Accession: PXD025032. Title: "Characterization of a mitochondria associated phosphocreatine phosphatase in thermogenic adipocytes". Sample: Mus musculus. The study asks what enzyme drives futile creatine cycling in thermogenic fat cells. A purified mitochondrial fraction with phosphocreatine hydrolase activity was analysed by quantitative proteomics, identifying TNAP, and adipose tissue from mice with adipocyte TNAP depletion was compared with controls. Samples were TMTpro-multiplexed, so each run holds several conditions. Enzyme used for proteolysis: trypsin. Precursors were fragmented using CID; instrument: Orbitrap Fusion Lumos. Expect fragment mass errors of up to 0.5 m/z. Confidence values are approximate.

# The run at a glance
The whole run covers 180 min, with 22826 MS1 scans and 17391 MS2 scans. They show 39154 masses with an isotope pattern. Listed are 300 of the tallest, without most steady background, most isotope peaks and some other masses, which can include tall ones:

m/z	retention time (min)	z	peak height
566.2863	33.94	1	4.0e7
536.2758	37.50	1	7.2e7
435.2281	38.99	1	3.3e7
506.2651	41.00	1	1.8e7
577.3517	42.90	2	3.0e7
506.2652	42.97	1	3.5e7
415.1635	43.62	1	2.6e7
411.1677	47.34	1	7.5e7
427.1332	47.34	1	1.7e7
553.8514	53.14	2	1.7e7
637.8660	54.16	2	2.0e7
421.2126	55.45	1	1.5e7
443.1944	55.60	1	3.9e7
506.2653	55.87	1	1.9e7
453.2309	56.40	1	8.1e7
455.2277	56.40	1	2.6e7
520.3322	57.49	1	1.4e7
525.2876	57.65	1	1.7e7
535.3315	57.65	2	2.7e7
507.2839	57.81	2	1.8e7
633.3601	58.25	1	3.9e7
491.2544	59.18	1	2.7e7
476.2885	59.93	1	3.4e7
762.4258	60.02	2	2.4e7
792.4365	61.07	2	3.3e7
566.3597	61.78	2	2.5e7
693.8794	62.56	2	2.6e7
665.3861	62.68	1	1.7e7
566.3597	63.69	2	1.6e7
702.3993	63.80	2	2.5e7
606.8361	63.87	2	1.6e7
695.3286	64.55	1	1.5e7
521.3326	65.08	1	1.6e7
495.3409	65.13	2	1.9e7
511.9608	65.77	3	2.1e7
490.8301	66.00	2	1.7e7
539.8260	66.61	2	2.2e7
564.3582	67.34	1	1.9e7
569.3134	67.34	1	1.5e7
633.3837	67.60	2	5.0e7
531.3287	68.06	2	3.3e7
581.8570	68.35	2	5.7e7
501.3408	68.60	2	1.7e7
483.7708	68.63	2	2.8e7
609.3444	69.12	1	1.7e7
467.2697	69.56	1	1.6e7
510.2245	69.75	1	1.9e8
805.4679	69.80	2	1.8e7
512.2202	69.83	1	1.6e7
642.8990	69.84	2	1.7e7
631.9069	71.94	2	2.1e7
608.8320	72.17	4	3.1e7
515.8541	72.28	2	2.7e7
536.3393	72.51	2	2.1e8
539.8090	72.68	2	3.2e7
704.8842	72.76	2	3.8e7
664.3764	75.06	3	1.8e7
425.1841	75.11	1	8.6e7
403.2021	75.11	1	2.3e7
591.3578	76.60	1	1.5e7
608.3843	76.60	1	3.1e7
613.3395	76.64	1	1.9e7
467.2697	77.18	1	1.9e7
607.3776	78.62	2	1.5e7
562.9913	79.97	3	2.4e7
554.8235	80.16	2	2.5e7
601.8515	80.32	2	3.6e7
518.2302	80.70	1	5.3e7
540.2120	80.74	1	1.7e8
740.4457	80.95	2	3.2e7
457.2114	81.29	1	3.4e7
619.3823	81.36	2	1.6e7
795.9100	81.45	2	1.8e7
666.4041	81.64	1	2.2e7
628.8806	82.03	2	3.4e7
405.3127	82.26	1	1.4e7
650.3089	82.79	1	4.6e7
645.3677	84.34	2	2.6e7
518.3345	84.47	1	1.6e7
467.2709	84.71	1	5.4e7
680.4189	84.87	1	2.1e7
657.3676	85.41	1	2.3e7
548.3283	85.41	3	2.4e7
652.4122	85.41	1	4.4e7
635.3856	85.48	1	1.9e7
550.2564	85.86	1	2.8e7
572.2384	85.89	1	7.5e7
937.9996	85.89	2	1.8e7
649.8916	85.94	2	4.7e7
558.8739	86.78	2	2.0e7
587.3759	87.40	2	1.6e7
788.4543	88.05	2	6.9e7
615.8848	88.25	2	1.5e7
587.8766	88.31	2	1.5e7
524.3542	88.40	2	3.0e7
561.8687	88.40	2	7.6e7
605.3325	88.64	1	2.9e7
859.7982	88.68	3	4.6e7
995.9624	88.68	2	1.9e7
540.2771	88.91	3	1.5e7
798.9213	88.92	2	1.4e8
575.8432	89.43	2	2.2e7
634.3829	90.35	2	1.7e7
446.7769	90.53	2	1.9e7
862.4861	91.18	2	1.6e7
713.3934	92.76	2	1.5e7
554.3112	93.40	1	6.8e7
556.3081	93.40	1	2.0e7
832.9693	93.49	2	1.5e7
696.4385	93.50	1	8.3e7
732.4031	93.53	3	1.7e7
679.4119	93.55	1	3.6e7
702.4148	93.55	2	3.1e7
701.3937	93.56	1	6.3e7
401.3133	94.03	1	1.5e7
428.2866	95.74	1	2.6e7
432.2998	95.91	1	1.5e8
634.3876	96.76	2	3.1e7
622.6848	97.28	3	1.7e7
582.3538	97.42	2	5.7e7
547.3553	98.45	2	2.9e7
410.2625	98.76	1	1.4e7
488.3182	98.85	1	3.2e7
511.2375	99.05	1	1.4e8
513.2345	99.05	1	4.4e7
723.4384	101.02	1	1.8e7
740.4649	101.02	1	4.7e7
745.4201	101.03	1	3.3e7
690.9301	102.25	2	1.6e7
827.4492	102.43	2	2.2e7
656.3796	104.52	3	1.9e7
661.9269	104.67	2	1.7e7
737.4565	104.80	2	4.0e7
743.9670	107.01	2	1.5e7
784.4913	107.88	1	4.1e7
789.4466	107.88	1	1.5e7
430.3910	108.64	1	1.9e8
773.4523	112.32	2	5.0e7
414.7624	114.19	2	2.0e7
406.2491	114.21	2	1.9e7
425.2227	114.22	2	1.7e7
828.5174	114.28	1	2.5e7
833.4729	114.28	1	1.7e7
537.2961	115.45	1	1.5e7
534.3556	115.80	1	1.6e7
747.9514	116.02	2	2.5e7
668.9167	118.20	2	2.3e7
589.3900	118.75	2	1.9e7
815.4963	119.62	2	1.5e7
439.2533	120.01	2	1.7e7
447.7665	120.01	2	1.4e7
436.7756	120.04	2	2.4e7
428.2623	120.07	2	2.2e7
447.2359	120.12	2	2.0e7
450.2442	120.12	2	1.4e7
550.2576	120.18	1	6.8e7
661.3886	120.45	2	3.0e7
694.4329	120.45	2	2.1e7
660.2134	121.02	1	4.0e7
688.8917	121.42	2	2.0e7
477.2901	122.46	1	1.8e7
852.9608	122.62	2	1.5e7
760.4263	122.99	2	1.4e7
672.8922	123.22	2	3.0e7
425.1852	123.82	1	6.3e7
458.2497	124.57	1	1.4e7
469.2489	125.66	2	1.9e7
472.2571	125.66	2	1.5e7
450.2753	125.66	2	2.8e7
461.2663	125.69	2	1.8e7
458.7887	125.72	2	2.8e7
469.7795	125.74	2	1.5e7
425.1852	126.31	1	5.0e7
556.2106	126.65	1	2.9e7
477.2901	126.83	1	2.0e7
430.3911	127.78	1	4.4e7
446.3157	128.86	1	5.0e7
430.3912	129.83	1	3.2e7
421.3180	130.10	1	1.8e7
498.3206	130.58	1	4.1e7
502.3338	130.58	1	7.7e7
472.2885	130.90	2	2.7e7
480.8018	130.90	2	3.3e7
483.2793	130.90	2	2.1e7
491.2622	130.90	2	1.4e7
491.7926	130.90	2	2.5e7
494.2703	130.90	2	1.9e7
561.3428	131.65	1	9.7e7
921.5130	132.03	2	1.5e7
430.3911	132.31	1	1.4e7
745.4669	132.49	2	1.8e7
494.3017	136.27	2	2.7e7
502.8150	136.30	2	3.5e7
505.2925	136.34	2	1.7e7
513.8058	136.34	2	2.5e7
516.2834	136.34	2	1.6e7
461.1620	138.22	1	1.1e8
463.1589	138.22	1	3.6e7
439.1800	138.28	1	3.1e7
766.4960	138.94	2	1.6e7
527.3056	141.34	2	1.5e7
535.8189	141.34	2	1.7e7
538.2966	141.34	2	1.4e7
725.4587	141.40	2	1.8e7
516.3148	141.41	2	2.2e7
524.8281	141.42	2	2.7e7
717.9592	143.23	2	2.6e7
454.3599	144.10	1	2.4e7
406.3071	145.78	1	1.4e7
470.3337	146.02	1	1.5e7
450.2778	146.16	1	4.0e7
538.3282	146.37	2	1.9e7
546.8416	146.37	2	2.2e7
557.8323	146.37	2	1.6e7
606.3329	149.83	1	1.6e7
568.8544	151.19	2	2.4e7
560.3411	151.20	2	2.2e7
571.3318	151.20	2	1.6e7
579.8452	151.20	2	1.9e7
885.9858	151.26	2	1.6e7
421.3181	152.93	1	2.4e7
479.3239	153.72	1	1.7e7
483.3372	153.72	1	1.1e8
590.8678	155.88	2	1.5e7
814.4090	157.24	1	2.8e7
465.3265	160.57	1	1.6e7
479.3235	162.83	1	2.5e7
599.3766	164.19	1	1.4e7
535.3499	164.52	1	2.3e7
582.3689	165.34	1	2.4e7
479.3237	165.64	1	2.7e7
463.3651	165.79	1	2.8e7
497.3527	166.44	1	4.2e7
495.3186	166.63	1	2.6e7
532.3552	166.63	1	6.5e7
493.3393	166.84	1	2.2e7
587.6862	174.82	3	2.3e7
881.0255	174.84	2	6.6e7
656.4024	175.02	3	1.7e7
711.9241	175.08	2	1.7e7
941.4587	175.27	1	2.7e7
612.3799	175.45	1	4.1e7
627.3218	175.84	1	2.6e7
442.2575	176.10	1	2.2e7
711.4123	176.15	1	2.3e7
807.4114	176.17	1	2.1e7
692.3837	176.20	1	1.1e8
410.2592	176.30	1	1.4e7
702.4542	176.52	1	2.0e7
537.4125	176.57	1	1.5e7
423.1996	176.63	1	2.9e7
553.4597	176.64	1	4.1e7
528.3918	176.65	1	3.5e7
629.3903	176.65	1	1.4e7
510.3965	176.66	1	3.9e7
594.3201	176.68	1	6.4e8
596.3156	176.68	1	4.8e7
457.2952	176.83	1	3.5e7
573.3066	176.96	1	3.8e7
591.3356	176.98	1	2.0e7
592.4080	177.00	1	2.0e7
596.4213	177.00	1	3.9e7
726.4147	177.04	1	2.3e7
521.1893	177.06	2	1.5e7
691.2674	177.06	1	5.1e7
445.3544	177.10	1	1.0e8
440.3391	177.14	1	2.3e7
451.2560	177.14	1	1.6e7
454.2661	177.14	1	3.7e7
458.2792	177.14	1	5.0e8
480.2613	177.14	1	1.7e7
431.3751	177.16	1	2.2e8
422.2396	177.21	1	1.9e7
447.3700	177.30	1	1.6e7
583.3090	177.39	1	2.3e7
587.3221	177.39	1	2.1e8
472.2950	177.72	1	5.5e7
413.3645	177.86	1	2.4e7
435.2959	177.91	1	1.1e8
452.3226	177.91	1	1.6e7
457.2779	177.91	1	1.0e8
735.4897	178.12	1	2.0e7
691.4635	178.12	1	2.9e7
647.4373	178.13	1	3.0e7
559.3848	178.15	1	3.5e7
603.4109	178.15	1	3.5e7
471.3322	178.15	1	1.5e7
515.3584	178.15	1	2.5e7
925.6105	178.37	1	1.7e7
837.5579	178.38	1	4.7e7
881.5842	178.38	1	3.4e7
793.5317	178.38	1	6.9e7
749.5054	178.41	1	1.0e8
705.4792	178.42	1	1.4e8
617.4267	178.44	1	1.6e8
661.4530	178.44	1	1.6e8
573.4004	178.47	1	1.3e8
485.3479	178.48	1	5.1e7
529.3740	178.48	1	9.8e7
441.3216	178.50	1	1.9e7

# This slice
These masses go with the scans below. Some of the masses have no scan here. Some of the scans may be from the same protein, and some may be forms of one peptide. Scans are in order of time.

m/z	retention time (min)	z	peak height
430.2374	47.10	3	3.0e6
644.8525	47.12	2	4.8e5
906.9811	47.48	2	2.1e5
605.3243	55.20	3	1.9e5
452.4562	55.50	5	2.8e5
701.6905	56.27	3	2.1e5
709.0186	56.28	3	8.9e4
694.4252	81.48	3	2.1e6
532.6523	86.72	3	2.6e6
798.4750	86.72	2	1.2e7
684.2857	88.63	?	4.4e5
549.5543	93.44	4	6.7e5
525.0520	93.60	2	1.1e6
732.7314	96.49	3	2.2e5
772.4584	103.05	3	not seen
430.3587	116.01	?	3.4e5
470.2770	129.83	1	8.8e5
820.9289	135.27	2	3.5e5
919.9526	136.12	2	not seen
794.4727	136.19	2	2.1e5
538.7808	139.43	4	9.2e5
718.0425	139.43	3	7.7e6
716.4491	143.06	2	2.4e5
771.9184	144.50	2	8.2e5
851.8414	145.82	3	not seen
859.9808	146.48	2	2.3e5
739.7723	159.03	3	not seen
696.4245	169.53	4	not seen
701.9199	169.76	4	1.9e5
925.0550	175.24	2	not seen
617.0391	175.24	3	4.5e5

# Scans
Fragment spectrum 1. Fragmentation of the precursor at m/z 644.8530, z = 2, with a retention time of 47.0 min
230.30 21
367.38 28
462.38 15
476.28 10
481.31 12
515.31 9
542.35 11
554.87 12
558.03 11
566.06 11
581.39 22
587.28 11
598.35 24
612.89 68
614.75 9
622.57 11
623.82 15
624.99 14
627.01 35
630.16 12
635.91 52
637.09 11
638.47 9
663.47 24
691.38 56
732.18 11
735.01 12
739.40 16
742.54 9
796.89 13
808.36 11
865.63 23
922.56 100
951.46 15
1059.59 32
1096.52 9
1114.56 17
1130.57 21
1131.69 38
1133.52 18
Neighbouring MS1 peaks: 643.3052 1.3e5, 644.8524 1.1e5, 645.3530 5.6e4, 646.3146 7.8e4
Explained peaks: y4 598.35, y6 +PL 808.36, y7 +G 865.63, y8 +G 922.56, b1 +[+229.1629]-H 367.38, b3 +GG 481.31, b5 +PL 691.38, b7 +PY 951.46, b8 +Y 1114.56, b8++ 558.03, y4-NH3 581.39, b8-H2O 1096.52, a5 663.47, precursor-H2O++ 635.91
Likeliest peptide: [+229.1629]-HGGPLPYYR (very high)
Protein: Amine oxidase [copper-containing] 3 (Aoc3, O70423) (or a close relative)

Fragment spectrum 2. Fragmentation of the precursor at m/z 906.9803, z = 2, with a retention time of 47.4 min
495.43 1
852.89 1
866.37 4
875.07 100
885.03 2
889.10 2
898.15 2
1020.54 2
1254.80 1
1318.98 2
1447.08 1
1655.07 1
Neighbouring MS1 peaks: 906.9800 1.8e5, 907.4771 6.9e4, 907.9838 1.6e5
Explained peaks: b2 +[+229.1629]-HQ 495.43
Likeliest peptide: [+229.1629]-HQGQNLLTM[+15.9949]TTAPR (low)
Protein: Amine oxidase [copper-containing] 3 (Aoc3, O70423), if the peptide is right

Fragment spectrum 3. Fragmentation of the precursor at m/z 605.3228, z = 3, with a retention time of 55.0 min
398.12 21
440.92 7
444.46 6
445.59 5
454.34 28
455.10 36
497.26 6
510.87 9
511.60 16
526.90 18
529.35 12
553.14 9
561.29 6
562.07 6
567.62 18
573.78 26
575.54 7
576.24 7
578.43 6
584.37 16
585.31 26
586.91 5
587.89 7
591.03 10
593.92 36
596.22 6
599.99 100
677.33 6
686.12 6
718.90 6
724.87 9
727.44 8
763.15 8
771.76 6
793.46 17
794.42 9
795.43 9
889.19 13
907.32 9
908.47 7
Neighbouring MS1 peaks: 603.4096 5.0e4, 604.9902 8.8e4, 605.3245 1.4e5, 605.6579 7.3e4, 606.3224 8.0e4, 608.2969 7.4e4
Explained peaks: y4 444.46, y7 +TM[+15.9949]T 793.46, y10++ +NLL 567.62, b5++ 398.12, b6++ +L 455.10, b7++ +L 511.60, b8++ +T 562.07, b10++ +M[+15.9949]T 686.12, b3 or b8-H2O++ 553.14, y7 isotope 794.42
Likeliest peptide: [+229.1629]-HQ[+0.9840]GQNLLTM[+15.9949]TTAPR (very low); [+229.1629]-HQGQN[+0.9840]LLTM[+15.9949]TTAPR (very low); [+229.1629]-HQGQ[+0.9840]NLLTM[+15.9949]TTAPR (very low); [+229.1629]-HQGQNLLTM[+15.9949]TTAPR at M+1 (very low)
Protein: Amine oxidase [copper-containing] 3 (Aoc3, O70423)

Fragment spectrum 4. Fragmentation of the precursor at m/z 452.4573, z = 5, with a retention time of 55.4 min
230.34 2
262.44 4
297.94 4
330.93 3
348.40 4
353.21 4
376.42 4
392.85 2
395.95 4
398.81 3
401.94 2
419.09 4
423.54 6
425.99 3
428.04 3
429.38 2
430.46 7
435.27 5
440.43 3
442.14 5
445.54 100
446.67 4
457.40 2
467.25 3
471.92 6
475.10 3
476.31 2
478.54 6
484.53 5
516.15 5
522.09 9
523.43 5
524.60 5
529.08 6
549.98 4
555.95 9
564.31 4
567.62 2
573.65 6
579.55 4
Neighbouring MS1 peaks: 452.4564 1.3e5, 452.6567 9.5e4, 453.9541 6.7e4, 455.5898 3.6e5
Explained peaks: y1 +K[+229.1629] 376.42, y2 +F 523.43, y12+++ 522.09, y13+++ +T 555.95, b3 +[+229.1629]-VGA 457.40
Likeliest peptide: [+229.1629]-VGAHTLGTVHTHSAHFK[+229.1629] (high)
Protein: Amine oxidase [copper-containing] 3 (Aoc3, O70423)

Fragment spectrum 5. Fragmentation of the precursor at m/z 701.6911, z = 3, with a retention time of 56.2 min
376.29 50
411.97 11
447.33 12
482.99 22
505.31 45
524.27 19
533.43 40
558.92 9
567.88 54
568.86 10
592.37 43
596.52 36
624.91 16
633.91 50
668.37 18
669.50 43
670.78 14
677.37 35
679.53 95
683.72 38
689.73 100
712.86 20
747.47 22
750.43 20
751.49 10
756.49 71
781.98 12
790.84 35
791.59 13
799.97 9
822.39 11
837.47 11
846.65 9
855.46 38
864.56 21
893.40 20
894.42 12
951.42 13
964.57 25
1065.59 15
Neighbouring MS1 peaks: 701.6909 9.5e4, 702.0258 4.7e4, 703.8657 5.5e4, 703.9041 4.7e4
Explained peaks: y1 +K[+229.1629] 376.29, y2 +E 505.31, y3 +S 592.37, y4 +S 679.53, y5 +A 750.43, y6 +S 837.47, y8 +GG 951.42, b6 822.39, b7 +A 893.40, b8 +A 964.57, b9 +T 1065.59, b9++ 533.43, b12++ +SGG 633.91, b14++ +SA 712.86, b15++ +S 756.49, b16++ +S 799.97, b17++ +E 864.56, b9-H2O++ 524.27, b10-H2O++ 567.88, b11-H2O++ 596.52, b12-H2O++ 624.91, b15-H2O++ 747.47, b17-H2O++ 855.46, a3 447.33
Likeliest peptide: [+229.1629]-GTSFEAAATSGGSASSEK[+229.1629] (very high)
Protein: Electron transfer flavoprotein subunit alpha, mitochondrial (Etfa, Q99LC5)

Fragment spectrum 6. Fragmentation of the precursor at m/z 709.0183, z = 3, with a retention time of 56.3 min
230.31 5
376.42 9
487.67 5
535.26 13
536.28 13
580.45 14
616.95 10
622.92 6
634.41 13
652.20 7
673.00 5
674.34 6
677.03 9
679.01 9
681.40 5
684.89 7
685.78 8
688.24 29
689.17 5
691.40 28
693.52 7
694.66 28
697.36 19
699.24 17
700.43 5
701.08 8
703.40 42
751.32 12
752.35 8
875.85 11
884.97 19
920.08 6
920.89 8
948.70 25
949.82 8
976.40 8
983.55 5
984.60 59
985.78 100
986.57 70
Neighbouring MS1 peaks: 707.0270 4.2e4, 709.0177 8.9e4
Explained peaks: nothing assigned
Likeliest peptide: unidentified

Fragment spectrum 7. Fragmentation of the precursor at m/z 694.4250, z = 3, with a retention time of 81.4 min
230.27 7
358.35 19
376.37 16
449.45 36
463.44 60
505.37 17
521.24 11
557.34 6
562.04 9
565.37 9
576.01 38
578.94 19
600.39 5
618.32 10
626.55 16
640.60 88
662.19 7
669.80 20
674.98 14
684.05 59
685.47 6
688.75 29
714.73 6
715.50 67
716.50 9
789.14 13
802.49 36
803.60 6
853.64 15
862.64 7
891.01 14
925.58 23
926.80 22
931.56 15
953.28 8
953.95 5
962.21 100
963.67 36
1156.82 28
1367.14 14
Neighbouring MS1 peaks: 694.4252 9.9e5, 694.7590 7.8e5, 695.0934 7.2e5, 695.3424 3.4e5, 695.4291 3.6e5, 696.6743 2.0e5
Explained peaks: y1 +K[+229.1629] 376.37, y2 +E 505.37, y3 +I 618.32, y5 +SP 802.49, y6 +E 931.56, y8 +PQ 1156.82, y8++ 578.94, y11++ +K[+229.1629]PL 862.64, y12++ +G 891.01, b5 925.58, b5++ 463.44, b7++ +PQ 576.01, b8++ +E 640.60, b11++ +SPI 789.14, y3-H2O 600.39, y9-H2O++ 626.55, b9-H2O++ or y10-H2O++ 674.98, y10++ or b9++ 684.05, y4 or b3 715.50, b12++ or y11-H2O++ 853.64, precursor-H2O+++ 688.75, y5 isotope 803.60
Likeliest peptide: [+229.1629]-AGK[+229.1629]PLPQESPIEK[+229.1629] (very high)
Protein: Amine oxidase [copper-containing] 3 (Aoc3, O70423)

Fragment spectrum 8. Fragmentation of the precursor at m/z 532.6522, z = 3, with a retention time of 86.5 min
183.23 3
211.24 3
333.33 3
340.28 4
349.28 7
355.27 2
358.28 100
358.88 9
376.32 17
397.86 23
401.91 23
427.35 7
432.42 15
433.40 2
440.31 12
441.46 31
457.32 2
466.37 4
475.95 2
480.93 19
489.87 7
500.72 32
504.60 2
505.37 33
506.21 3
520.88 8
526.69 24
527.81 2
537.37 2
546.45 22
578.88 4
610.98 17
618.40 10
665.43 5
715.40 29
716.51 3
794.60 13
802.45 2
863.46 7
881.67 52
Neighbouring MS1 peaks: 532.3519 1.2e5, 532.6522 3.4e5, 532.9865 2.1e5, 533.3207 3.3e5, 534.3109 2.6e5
Compared with scan 7, this peptide measures about 485.32 Da lighter. Shared peaks include scan 7's y1, y2, y3, y5 and y8++. Moved by the same mass, divided by the ion's charge: that scan's b5 to 440.31 (b2 here), b8++ to 397.86 (b5++ here), b11++ to 546.45 (b8++ here).
Explained peaks: y1 +K[+229.1629] 376.32, y2 +E 505.37, y3 +I 618.40, y4 +P 715.40, y5 +S 802.45, y5++ 401.91, y6++ +E 466.37, y8++ +PQ 578.88, b2 +[+229.1629]-PL 440.31, b3 +P 537.37, b4 +Q 665.43, b5 +E 794.60, b5++ 397.86, b6 +S 881.67, b6++ 441.46, b7++ +P 489.87, b8++ +I 546.45, b9++ +E 610.98, b6-H2O 863.46, b6-H2O++ 432.42, b7-H2O++ 480.93, y1-H2O or y4++ 358.28, precursor-H2O+++ 526.69, y2 isotope 506.21, y4 isotope 716.51
Likeliest peptide: [+229.1629]-PLPQESPIEK[+229.1629] (very high)
Protein: Amine oxidase [copper-containing] 3 (Aoc3, O70423)

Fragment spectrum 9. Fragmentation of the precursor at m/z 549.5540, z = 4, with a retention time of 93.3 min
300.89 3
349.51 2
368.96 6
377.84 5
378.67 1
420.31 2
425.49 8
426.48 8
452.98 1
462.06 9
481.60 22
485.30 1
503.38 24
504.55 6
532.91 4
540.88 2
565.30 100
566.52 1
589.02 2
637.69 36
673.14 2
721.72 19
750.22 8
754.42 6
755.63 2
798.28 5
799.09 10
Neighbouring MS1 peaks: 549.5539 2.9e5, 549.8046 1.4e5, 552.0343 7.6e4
Explained peaks: y11++ 637.69, y11+++ 425.49, y12++ +A 673.14, y13++ +P 721.72, y13+++ 481.60, y14++ +G 750.22, y15++ +P 798.28, y15+++ 532.91, y16+++ +P 565.30, b3 +[+229.1629]-SSV 503.38, b6 +PPG 754.42, b8++ +PA 462.06, b3 isotope 504.55
Likeliest peptide: [+229.1629]-SSVPPGPAPPLQFHPQGPR (high)
Protein: Amine oxidase [copper-containing] 3 (Aoc3, O70423)

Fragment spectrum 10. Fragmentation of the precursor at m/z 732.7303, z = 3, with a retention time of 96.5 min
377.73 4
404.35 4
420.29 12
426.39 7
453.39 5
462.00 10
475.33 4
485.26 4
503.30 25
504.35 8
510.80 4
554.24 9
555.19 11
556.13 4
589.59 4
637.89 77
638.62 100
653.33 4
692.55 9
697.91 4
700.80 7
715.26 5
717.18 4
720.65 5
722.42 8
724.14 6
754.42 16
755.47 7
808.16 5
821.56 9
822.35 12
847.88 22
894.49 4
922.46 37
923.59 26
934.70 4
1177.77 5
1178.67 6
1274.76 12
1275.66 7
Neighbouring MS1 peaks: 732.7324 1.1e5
Relative to scan 9, the neutral mass is about 0.98 Da heavier. The peaks in common include scan 9's b3, b6, b8++ and y11++.
Explained peaks: y5 555.19, y6 +H 692.55, y7++ +F 420.29, y10 +PLQ 1177.77, y10++ 589.59, y11 +P 1274.76, y11++ 637.89, y16++ 847.88, b2 +[+229.1629]-SS 404.35, b3 +V 503.30, b6 +PPG 754.42, b8 +PA 922.46, b8++ 462.00, b14++ 821.56, b16++ +PQ[+0.9840] 934.70, y7-NH3 822.35, b3-H2O 485.26, a3 475.33, a8 894.49, b3 isotope 504.35, y5 isotope 556.13, b6 isotope 755.47, b8 isotope 923.59, y11 isotope 1275.66
Likeliest peptide: [+229.1629]-SSVPPGPAPPLQFHPQ[+0.9840]GPR (high)
Protein: Amine oxidase [copper-containing] 3 (Aoc3, O70423)

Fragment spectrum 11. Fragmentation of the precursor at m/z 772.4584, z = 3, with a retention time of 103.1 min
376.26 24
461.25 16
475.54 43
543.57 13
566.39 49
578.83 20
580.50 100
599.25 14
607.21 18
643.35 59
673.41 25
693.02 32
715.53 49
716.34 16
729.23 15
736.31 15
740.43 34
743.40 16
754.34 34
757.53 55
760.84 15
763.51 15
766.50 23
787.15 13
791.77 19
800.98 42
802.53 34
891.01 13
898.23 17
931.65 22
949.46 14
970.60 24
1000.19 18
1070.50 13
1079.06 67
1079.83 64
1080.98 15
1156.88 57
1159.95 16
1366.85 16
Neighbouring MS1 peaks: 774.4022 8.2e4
Against scan 7, the neutral mass is about 234.10 Da heavier. The peaks in common include that scan's y1, y5, y6, y8, y8++ and y12++. Moved by the same mass, divided by the ion's charge: that scan's b5 to 1159.95 (b7 here), b5++ to 580.50 (b7++ here), b7++ to 693.02 (b9++ here), b8++ to 757.53 (b10++ here).
Explained peaks: y1 +K[+229.1629] 376.26, y4 +PIE 715.53, y5 +S 802.53, y6 +E 931.65, y8 +PQ 1156.88, y8++ 578.83, y10 +PL 1366.85, y12++ +GK[+229.1629] 891.01, y14++ +FA 1000.19, b5 949.46, b5++ 475.54, b7 +PL 1159.95, b7++ 580.50, b9++ +PQ 693.02, b10++ +E 757.53, b11++ +S 800.98, b14++ +PIE 970.60, precursor-H2O+++ 766.50, y4 isotope 716.34
Likeliest peptide: [+229.1629]-SFAGK[+229.1629]PLPQESPIEK[+229.1629] (very high)
Protein: Amine oxidase [copper-containing] 3 (Aoc3, O70423)

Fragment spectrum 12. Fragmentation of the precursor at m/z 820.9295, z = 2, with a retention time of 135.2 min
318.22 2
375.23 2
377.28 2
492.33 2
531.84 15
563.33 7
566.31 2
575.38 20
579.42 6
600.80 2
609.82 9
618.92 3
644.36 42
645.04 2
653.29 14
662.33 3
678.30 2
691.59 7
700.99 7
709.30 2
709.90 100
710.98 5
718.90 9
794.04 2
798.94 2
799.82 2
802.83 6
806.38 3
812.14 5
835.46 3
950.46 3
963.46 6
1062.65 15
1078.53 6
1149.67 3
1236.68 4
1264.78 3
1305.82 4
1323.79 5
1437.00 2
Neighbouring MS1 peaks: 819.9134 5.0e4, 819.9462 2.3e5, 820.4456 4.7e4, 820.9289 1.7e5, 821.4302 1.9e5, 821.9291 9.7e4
Explained peaks: y2 +LW 318.22, y4 +SS 492.33, y5 +S 579.42, y6 +V 678.30, y7 +Q 806.38, y9 +GS 950.46, y10 +Q 1078.53, y12 +SV 1264.78, b1 +[+229.1629]-F 377.28, b3 +SV 563.33, b4 +Q 691.59, b6 +GS 835.46, b7 +Q 963.46, b8 +V 1062.65, b9 +S 1149.67, b10 +S 1236.68, b11 +S 1323.79, b11-H2O 1305.82, precursor-H2O++ 812.14
Likeliest peptide: [+229.1629]-FSVQGSQVSSSLW (very high)
Protein: Amine oxidase [copper-containing] 3 (Aoc3, O70423)

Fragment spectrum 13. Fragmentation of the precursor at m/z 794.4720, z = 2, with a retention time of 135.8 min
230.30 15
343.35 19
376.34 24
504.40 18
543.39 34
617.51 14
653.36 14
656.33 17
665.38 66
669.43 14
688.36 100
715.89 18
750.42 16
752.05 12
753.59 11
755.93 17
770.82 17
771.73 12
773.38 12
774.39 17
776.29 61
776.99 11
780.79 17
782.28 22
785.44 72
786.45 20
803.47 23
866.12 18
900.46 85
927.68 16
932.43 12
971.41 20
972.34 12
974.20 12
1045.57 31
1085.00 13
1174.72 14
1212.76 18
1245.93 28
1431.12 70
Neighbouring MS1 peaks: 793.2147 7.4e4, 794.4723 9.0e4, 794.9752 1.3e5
Explained peaks: y1 +K[+229.1629] 376.34, y2 +Q 504.40, y3 +L 617.51, y4 +A 688.36, y5 +D 803.47, y6 +E 932.43, y7 +L 1045.57, y8 +E 1174.72, y9 +A 1245.93, b1 +[+229.1629]-L 343.35, b3 +AE 543.39, b4 +L 656.33, b6 +ED 900.46, b7 +A 971.41, b9 +LQ 1212.76, b7 isotope 972.34
Likeliest peptide: [+229.1629]-LAELEDALQK[+229.1629] (very high)
Protein: Keratin 90 (Krt90, E9Q1Z0) (or a close relative)

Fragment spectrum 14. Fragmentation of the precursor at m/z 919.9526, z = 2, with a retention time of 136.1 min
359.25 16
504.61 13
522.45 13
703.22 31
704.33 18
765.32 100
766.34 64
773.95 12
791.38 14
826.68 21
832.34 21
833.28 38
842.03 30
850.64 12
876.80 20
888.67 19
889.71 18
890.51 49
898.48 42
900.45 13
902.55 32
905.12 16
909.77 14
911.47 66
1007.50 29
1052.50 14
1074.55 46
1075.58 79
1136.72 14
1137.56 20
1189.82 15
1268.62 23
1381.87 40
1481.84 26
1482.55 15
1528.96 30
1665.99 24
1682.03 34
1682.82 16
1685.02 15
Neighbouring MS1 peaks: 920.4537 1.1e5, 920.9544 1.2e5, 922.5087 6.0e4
Explained peaks: y5 703.22, y6 +E 832.34, y8 +IE 1074.55, b1 +[+229.1629]-E 359.25, b4 +YQD 765.32, b6 +IE 1007.50, y5 isotope 704.33, b4 isotope 766.34
Likeliest peptide: [+229.1629]-EYQDIEEMIFHR (very high)
Protein: Amine oxidase [copper-containing] 3 (Aoc3, O70423)

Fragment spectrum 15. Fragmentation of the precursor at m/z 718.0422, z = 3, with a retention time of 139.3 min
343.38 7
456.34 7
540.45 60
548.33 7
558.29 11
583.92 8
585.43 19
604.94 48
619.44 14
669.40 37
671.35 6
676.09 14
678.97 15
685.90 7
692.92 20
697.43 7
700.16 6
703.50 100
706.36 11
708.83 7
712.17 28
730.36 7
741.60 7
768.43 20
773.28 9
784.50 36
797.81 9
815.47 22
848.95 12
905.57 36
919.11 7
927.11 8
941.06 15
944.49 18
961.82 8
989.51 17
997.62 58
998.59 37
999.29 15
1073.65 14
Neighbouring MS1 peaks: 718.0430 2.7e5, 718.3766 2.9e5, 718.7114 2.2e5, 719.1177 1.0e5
Explained peaks: y6 558.29, y7 +L 671.35, y8 +P 768.43, y12++ 604.94, y13++ +E 669.40, y15++ +TE 784.50, y16++ +E 848.95, y17++ +L 905.57, b1 +[+229.1629]-L 343.38, b2 +L 456.34, b3 +E 585.43, b5 +TE 815.47, b6 +E 944.49, b7++ +E[+21.9819] 548.33, b8++ +A 583.92, b9++ +A 619.44, b10++ +F 692.92, b11++ +P 741.60, b12++ +L 797.81, b16++ 941.06, b17++ +P 989.51, precursor-H2O+++ 712.17
Likeliest peptide: [+229.1629]-LLETEEEAAFPLGGATPR, carrying a sodium ion in place of a proton (+21.982 Da) at an undetermined site (low)
Protein: Amine oxidase [copper-containing] 3 (Aoc3, O70423), if the peptide is right

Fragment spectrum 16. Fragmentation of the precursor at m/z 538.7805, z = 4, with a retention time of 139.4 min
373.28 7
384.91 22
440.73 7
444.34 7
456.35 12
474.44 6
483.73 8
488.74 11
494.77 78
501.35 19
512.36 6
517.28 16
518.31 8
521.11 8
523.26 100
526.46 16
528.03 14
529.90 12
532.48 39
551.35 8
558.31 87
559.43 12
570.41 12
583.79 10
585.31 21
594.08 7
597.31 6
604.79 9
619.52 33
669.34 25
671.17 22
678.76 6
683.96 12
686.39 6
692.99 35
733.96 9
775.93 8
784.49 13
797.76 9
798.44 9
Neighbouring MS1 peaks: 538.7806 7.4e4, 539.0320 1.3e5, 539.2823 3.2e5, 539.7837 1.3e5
Explained peaks: y3 +TPR 373.28, y4 +A 444.34, y5 +G 501.35, y6 +G 558.31, y8++ +PL 384.91, y12++ 594.08, y13++ +E[+21.9819] 669.34, y14++ +E 733.96, y15++ +T 784.49, b2 +[+229.1629]-LL 456.35, b3 +E 585.31, b4 +T 686.39, b9++ 619.52, b10++ +F 692.99, b10-H2O++ 683.96, y6 isotope 559.43
Likeliest peptide: [+229.1629]-LLETEEEAAFPLGGATPR with a sodium ion in place of a proton (+21.982 Da) (unlocalised) (high)
Protein: Amine oxidase [copper-containing] 3 (Aoc3, O70423)

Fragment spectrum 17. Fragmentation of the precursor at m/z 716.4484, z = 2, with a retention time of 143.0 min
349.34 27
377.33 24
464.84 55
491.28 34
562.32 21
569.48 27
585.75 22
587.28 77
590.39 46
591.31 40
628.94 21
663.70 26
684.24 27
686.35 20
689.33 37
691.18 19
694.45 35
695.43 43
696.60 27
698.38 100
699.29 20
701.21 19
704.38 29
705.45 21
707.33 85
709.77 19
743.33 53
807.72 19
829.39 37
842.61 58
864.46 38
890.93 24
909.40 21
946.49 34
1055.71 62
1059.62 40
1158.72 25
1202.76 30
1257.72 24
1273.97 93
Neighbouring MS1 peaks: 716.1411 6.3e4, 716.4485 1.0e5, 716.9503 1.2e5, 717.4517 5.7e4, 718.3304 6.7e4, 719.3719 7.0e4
Explained peaks: y6 686.35, y7 +G 743.33, y8 +V 842.61, y11 +GGV 1055.71, b1 +[+229.1629]-F 377.33, b3 +GG 491.28, b4 +V 590.39, b5 +V 689.33, b8 +GTV 946.49, b9 +L 1059.62, b10 +V 1158.72, b11 +V 1257.72, b7-H2O 829.39, a1 349.34, a4 562.32, precursor-H2O++ 707.33
Likeliest peptide: [+229.1629]-FGGVVGTVLVVR (very high)
Protein: Amine oxidase [copper-containing] 3 (Aoc3, O70423)

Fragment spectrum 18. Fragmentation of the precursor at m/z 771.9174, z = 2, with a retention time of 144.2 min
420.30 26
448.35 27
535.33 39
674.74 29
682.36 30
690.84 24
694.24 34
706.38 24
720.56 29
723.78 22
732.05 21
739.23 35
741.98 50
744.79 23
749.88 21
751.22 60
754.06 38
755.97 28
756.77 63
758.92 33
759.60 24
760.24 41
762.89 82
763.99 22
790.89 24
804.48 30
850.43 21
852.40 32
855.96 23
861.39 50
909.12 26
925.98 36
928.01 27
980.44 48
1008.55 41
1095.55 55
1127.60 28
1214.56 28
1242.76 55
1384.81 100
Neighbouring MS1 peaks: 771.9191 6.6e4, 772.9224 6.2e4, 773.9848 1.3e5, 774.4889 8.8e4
Explained peaks: y8 804.48, y9 +G 861.39, y10 +F 1008.55, y11 +S 1095.55, y12 +F 1242.76, b2 +[+229.1629]-AF 448.35, b3 +S 535.33, b4 +F 682.36, b5 +G 739.23, b6 +L 852.40, b8 +GA 980.44, b9 +F 1127.60, b10 +S 1214.56, a2 420.30, precursor-H2O++ 762.89
Likeliest peptide: [+229.1629]-AFSFGLGAFSGPR (very high)
Protein: Amine oxidase [copper-containing] 3 (Aoc3, O70423)

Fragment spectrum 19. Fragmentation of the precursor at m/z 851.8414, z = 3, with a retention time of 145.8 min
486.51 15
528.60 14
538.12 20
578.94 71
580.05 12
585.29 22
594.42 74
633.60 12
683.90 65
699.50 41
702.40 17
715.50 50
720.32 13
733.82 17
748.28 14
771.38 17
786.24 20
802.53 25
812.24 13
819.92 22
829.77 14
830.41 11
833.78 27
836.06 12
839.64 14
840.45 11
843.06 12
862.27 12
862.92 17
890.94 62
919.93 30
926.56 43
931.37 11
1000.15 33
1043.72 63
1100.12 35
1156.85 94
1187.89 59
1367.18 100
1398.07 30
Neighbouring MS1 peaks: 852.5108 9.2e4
Relative to scan 11, the neutral mass is about 238.15 Da heavier. Recurring here: that scan's y4, y5, y8++, y12++ and y14++. Moved by the same mass, divided by the ion's charge: scan 11's b5 to 1187.89 (b9 here), b5++ to 594.42 (b9++ here), b7 to 1398.07 (b11 here), b7++ to 699.50 (b11++ here), b9++ to 812.24 (b13++ here).
Explained peaks: y4 715.50, y5 +S 802.53, y8++ +PQE 578.94, y10++ +PL 683.90, y11++ +K[+229.1629] 862.92, y12++ +G 890.94, y13++ +A 926.56, y14++ +F 1000.15, y15++ +S 1043.72, y16++ +L 1100.12, b6 702.40, b8 +AG 830.41, b9 +K[+229.1629] 1187.89, b9++ 594.42, b11 +PL 1398.07, b11++ 699.50, b12++ +P 748.28, b13++ +Q 812.24, y8 or y17++ 1156.85
Likeliest peptide: IQILSFAGK[+229.1629]PLPQESPIEK[+229.1629] (very high)
Protein: Amine oxidase [copper-containing] 3 (Aoc3, O70423)

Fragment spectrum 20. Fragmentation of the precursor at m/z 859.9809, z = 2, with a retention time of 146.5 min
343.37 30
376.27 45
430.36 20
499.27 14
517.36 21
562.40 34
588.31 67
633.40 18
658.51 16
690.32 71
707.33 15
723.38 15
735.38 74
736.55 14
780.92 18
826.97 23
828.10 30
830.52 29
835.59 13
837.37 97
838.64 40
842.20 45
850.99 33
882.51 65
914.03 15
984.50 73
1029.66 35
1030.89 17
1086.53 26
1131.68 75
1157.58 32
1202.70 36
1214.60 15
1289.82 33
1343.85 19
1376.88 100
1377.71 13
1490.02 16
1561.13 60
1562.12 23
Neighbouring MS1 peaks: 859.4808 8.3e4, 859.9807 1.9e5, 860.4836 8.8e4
Explained peaks: y1 +K[+229.1629] 376.27, y3 +GE 562.40, y4 +A 633.40, y5 +G 690.32, y6 +F 837.37, y7 +F 984.50, y8 +F 1131.68, y9 +A 1202.70, y10 +S 1289.82, y11 +S 1376.88, b1 +[+229.1629]-I 343.37, b2 +S 430.36, b3 +S 517.36, b4 +A 588.31, b5 +F 735.38, b6 +F 882.51, b7 +F 1029.66, b8 +G 1086.53, b9 +A 1157.58, b10 +G 1214.60, b11 +E 1343.85, b3-H2O 499.27, a5 707.33, precursor-H2O++ 850.99, b5 isotope 736.55, y11 isotope 1377.71
Likeliest peptide: [+229.1629]-ISSAFFFGAGEK[+229.1629] (very high)
Protein: Amine oxidase [copper-containing] 3 (Aoc3, O70423)

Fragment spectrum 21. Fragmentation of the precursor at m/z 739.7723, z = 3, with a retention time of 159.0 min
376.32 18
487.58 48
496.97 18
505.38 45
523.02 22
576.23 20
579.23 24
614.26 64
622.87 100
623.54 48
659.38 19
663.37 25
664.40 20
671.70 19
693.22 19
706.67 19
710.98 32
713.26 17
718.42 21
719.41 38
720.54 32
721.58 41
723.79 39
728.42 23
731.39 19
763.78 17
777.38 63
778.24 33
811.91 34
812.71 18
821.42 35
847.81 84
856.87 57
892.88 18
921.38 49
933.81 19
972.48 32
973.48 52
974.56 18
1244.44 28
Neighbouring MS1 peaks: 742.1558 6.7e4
Explained peaks: y1 +K[+229.1629] 376.32, y4 +ELL 731.39, b7 973.48, b8++ +A 523.02, y10++ or b10++ 622.87, y16++ or b16++ 921.38
Likeliest peptide: [+229.1629]-FADAIILAQAGDAELLK[+229.1629] (very low)
Protein: Protein transport protein Sec31B (Sec31b, Q3TZ89), if the peptide is right

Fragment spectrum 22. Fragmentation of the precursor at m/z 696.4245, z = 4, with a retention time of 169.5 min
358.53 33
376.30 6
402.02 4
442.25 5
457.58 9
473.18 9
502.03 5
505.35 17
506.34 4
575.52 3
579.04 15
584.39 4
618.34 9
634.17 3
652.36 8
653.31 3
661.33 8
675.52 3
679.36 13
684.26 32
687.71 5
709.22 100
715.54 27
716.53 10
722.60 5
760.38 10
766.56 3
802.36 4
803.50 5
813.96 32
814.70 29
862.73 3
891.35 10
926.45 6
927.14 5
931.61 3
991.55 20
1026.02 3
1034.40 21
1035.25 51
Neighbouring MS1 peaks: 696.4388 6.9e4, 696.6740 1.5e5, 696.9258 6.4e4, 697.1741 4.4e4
Against scan 19, the neutral mass is about 229.17 Da heavier. The peaks in common include that scan's y4, y5, y8++, y10++ and y12++. Moved by the same mass, divided by the ion's charge: that scan's b9++ to 709.22, b11++ to 813.96.
Explained peaks: y1 +K[+229.1629] 376.30, y2 +E 505.35, y3 +I 618.34, y4 +P 715.54, y4++ 358.53, y5 +S 802.36, y8++ +PQE 579.04, y10++ +PL 684.26, y12++ +GK[+229.1629] 891.35, b3 +[+229.1629]-IQI 584.39, b9++ 709.22, b11++ +PL 813.96, b4-H2O 679.36, b5-H2O 766.56, y2 isotope 506.34, y4 isotope 716.53
Likeliest peptide: [+229.1629]-IQILSFAGK[+229.1629]PLPQESPIEK[+229.1629] (very high)
Protein: Amine oxidase [copper-containing] 3 (Aoc3, O70423)

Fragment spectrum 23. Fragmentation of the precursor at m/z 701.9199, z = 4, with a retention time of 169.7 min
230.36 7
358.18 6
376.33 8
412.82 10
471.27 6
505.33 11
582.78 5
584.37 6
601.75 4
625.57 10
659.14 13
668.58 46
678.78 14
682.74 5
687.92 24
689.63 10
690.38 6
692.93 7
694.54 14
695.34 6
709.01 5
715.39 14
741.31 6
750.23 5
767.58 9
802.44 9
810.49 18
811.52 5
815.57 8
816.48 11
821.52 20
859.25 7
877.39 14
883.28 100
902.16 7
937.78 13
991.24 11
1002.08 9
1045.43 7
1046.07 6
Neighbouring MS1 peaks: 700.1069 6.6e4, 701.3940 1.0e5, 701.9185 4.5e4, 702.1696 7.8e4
Against scan 22, the neutral mass is about 21.98 Da heavier. Recurring here: scan 22's b3, b9++, y1, y2, y4 and y5. Moved by the same mass, divided by the ion's charge: scan 22's y12++ to 902.16.
Explained peaks: y1 +K[+229.1629] 376.33, y2 +E 505.33, y4 +PI 715.39, y5 +S 802.44, y11+++ 582.78, y12++ +G 902.16, y12+++ 601.75, y13++ +A 937.78, y13+++ 625.57, y16+++ +LSF 741.31, y18+++ +QI 821.52, b2 +[+229.1629]-IQ 471.27, b3 +I 584.37, b9++ 709.01, y14-H2O+++ or b14+++ 668.58, b14++ or y14-H2O++ 1002.08
Likeliest peptide: [+229.1629]-IQILSFAGK[+229.1629]PLPQESPIEK[+229.1629] + a sodium ion in place of a proton (+21.982 Da) (site open) (high)
Protein: Amine oxidase [copper-containing] 3 (Aoc3, O70423)

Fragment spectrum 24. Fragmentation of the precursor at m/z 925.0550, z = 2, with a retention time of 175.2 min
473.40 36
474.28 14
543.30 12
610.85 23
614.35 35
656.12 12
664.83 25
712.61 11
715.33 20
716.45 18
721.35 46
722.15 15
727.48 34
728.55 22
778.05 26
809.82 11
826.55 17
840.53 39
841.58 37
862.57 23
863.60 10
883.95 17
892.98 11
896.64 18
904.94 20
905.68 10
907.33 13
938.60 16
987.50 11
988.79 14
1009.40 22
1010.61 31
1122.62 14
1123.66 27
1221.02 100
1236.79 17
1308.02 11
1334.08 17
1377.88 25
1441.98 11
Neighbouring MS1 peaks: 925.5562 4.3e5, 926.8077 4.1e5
Explained peaks: y2 +PK[+229.1629] 473.40, y5 +GGQ 715.33, y6 +F 862.57, y7 +F 1009.40, y8 +I 1122.62, b3 +[+229.1629]-EAL 543.30, b4 +A 614.35, b5 +I 727.48, b6 +I 840.53, b7 +F 987.50, y2 isotope 474.28, y6 isotope 863.60
Likeliest peptide: [+229.1629]-EALAIIFFGGQPK[+229.1629] (very high)
Protein: Amine oxidase [copper-containing] 3 (Aoc3, O70423) (or a close relative)

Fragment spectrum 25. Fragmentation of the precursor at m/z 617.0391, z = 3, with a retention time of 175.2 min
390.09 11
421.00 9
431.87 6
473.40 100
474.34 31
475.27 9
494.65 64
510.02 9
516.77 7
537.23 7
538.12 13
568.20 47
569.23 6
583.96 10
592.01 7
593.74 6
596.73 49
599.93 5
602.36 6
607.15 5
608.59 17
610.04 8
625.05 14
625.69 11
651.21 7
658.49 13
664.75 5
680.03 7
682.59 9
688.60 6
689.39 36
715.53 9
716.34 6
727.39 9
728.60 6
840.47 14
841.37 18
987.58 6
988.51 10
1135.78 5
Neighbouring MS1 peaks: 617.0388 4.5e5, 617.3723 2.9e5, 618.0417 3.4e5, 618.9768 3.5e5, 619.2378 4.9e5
The same neutral mass as scan 24, at another charge and at about the same time. Shared peaks include scan 24's b5, b6, b7, y2 and y5.
Explained peaks: y2 +PK[+229.1629] 473.40, y4 +GQ 658.49, y5 +G 715.53, y6++ +F 431.87, b5 727.39, b6 +I 840.47, b6++ 421.00, b7 +F 987.58, b7++ 494.65, b8++ +F 568.20, b9++ +G 596.73, b10++ +G 625.05, b11++ +Q 689.39, b11-H2O++ 680.03, y2 isotope 474.34
Likeliest peptide: [+229.1629]-EALAIIFFGGQPK[+229.1629] (very high)
Protein: Amine oxidase [copper-containing] 3 (Aoc3, O70423) (or a close relative)

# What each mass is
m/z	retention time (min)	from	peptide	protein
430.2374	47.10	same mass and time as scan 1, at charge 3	[+229.1629]-HGGPLPYYR	Aoc3 (or a close relative)
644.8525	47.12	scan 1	[+229.1629]-HGGPLPYYR	Aoc3 (or a close relative)
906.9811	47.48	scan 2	[+229.1629]-HQGQNLLTM[+15.9949]TTAPR (uncertain)	Aoc3, if the peptide is right
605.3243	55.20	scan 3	[+229.1629]-HQ[+0.9840]GQNLLTM[+15.9949]TTAPR (modification uncertain)	Aoc3
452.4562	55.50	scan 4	[+229.1629]-VGAHTLGTVHTHSAHFK[+229.1629]	Aoc3
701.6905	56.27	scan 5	[+229.1629]-GTSFEAAATSGGSASSEK[+229.1629]	Etfa
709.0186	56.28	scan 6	no label	-
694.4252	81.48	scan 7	[+229.1629]-AGK[+229.1629]PLPQESPIEK[+229.1629]	Aoc3
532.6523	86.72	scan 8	[+229.1629]-PLPQESPIEK[+229.1629]	Aoc3
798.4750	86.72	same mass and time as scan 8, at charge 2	[+229.1629]-PLPQESPIEK[+229.1629]	Aoc3
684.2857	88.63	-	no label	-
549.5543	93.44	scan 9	[+229.1629]-SSVPPGPAPPLQFHPQGPR	Aoc3
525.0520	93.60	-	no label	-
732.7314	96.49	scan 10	[+229.1629]-SSVPPGPAPPLQFHPQ[+0.9840]GPR	Aoc3
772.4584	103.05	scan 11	[+229.1629]-SFAGK[+229.1629]PLPQESPIEK[+229.1629]	Aoc3
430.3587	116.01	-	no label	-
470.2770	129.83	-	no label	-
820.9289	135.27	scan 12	[+229.1629]-FSVQGSQVSSSLW	Aoc3
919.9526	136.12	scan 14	[+229.1629]-EYQDIEEMIFHR	Aoc3
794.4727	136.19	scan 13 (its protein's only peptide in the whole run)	[+229.1629]-LAELEDALQK[+229.1629]	Krt90 (or a close relative) (rests on one peptide)
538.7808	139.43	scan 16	[+229.1629]-LLETEEEAAFPLGGATPR, carrying a sodium ion in place of a proton (+21.982 Da) at an undetermined site	Aoc3
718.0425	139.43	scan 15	[+229.1629]-LLETEEEAAFPLGGATPR with a sodium ion in place of a proton (+21.982 Da) (unlocalised) (only a guess)	Aoc3, if the peptide is right
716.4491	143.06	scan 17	[+229.1629]-FGGVVGTVLVVR	Aoc3
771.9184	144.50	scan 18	[+229.1629]-AFSFGLGAFSGPR	Aoc3
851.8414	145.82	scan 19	IQILSFAGK[+229.1629]PLPQESPIEK[+229.1629]	Aoc3
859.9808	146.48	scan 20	[+229.1629]-ISSAFFFGAGEK[+229.1629]	Aoc3
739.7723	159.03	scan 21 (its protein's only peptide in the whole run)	[+229.1629]-FADAIILAQAGDAELLK[+229.1629] (only a guess)	Sec31b, if the peptide is right (rests on one peptide)
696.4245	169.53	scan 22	[+229.1629]-IQILSFAGK[+229.1629]PLPQESPIEK[+229.1629]	Aoc3
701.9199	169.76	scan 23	[+229.1629]-IQILSFAGK[+229.1629]PLPQESPIEK[+229.1629] + a sodium ion in place of a proton (+21.982 Da) (site open)	Aoc3
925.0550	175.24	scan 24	[+229.1629]-EALAIIFFGGQPK[+229.1629]	Aoc3 (or a close relative)
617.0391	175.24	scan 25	[+229.1629]-EALAIIFFGGQPK[+229.1629]	Aoc3 (or a close relative)

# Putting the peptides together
- Scans 1, 3, 4, 7, 8, 9, 10, 11, 12, 14, 16, 17, 18, 19, 20, 22, 23, 24 and 25: 15 peptides of Amine oxidase [copper-containing] 3 (Aoc3, O70423). These scans cover residues 123-135, 160-168, 175-186, 203-216, 304-348, 452-463, 495-506, 511-527, 568-585 and 605-623 of its 765 residues. 2 of the peptides could also come from a close relative. Scans 2 and 15 may belong here too.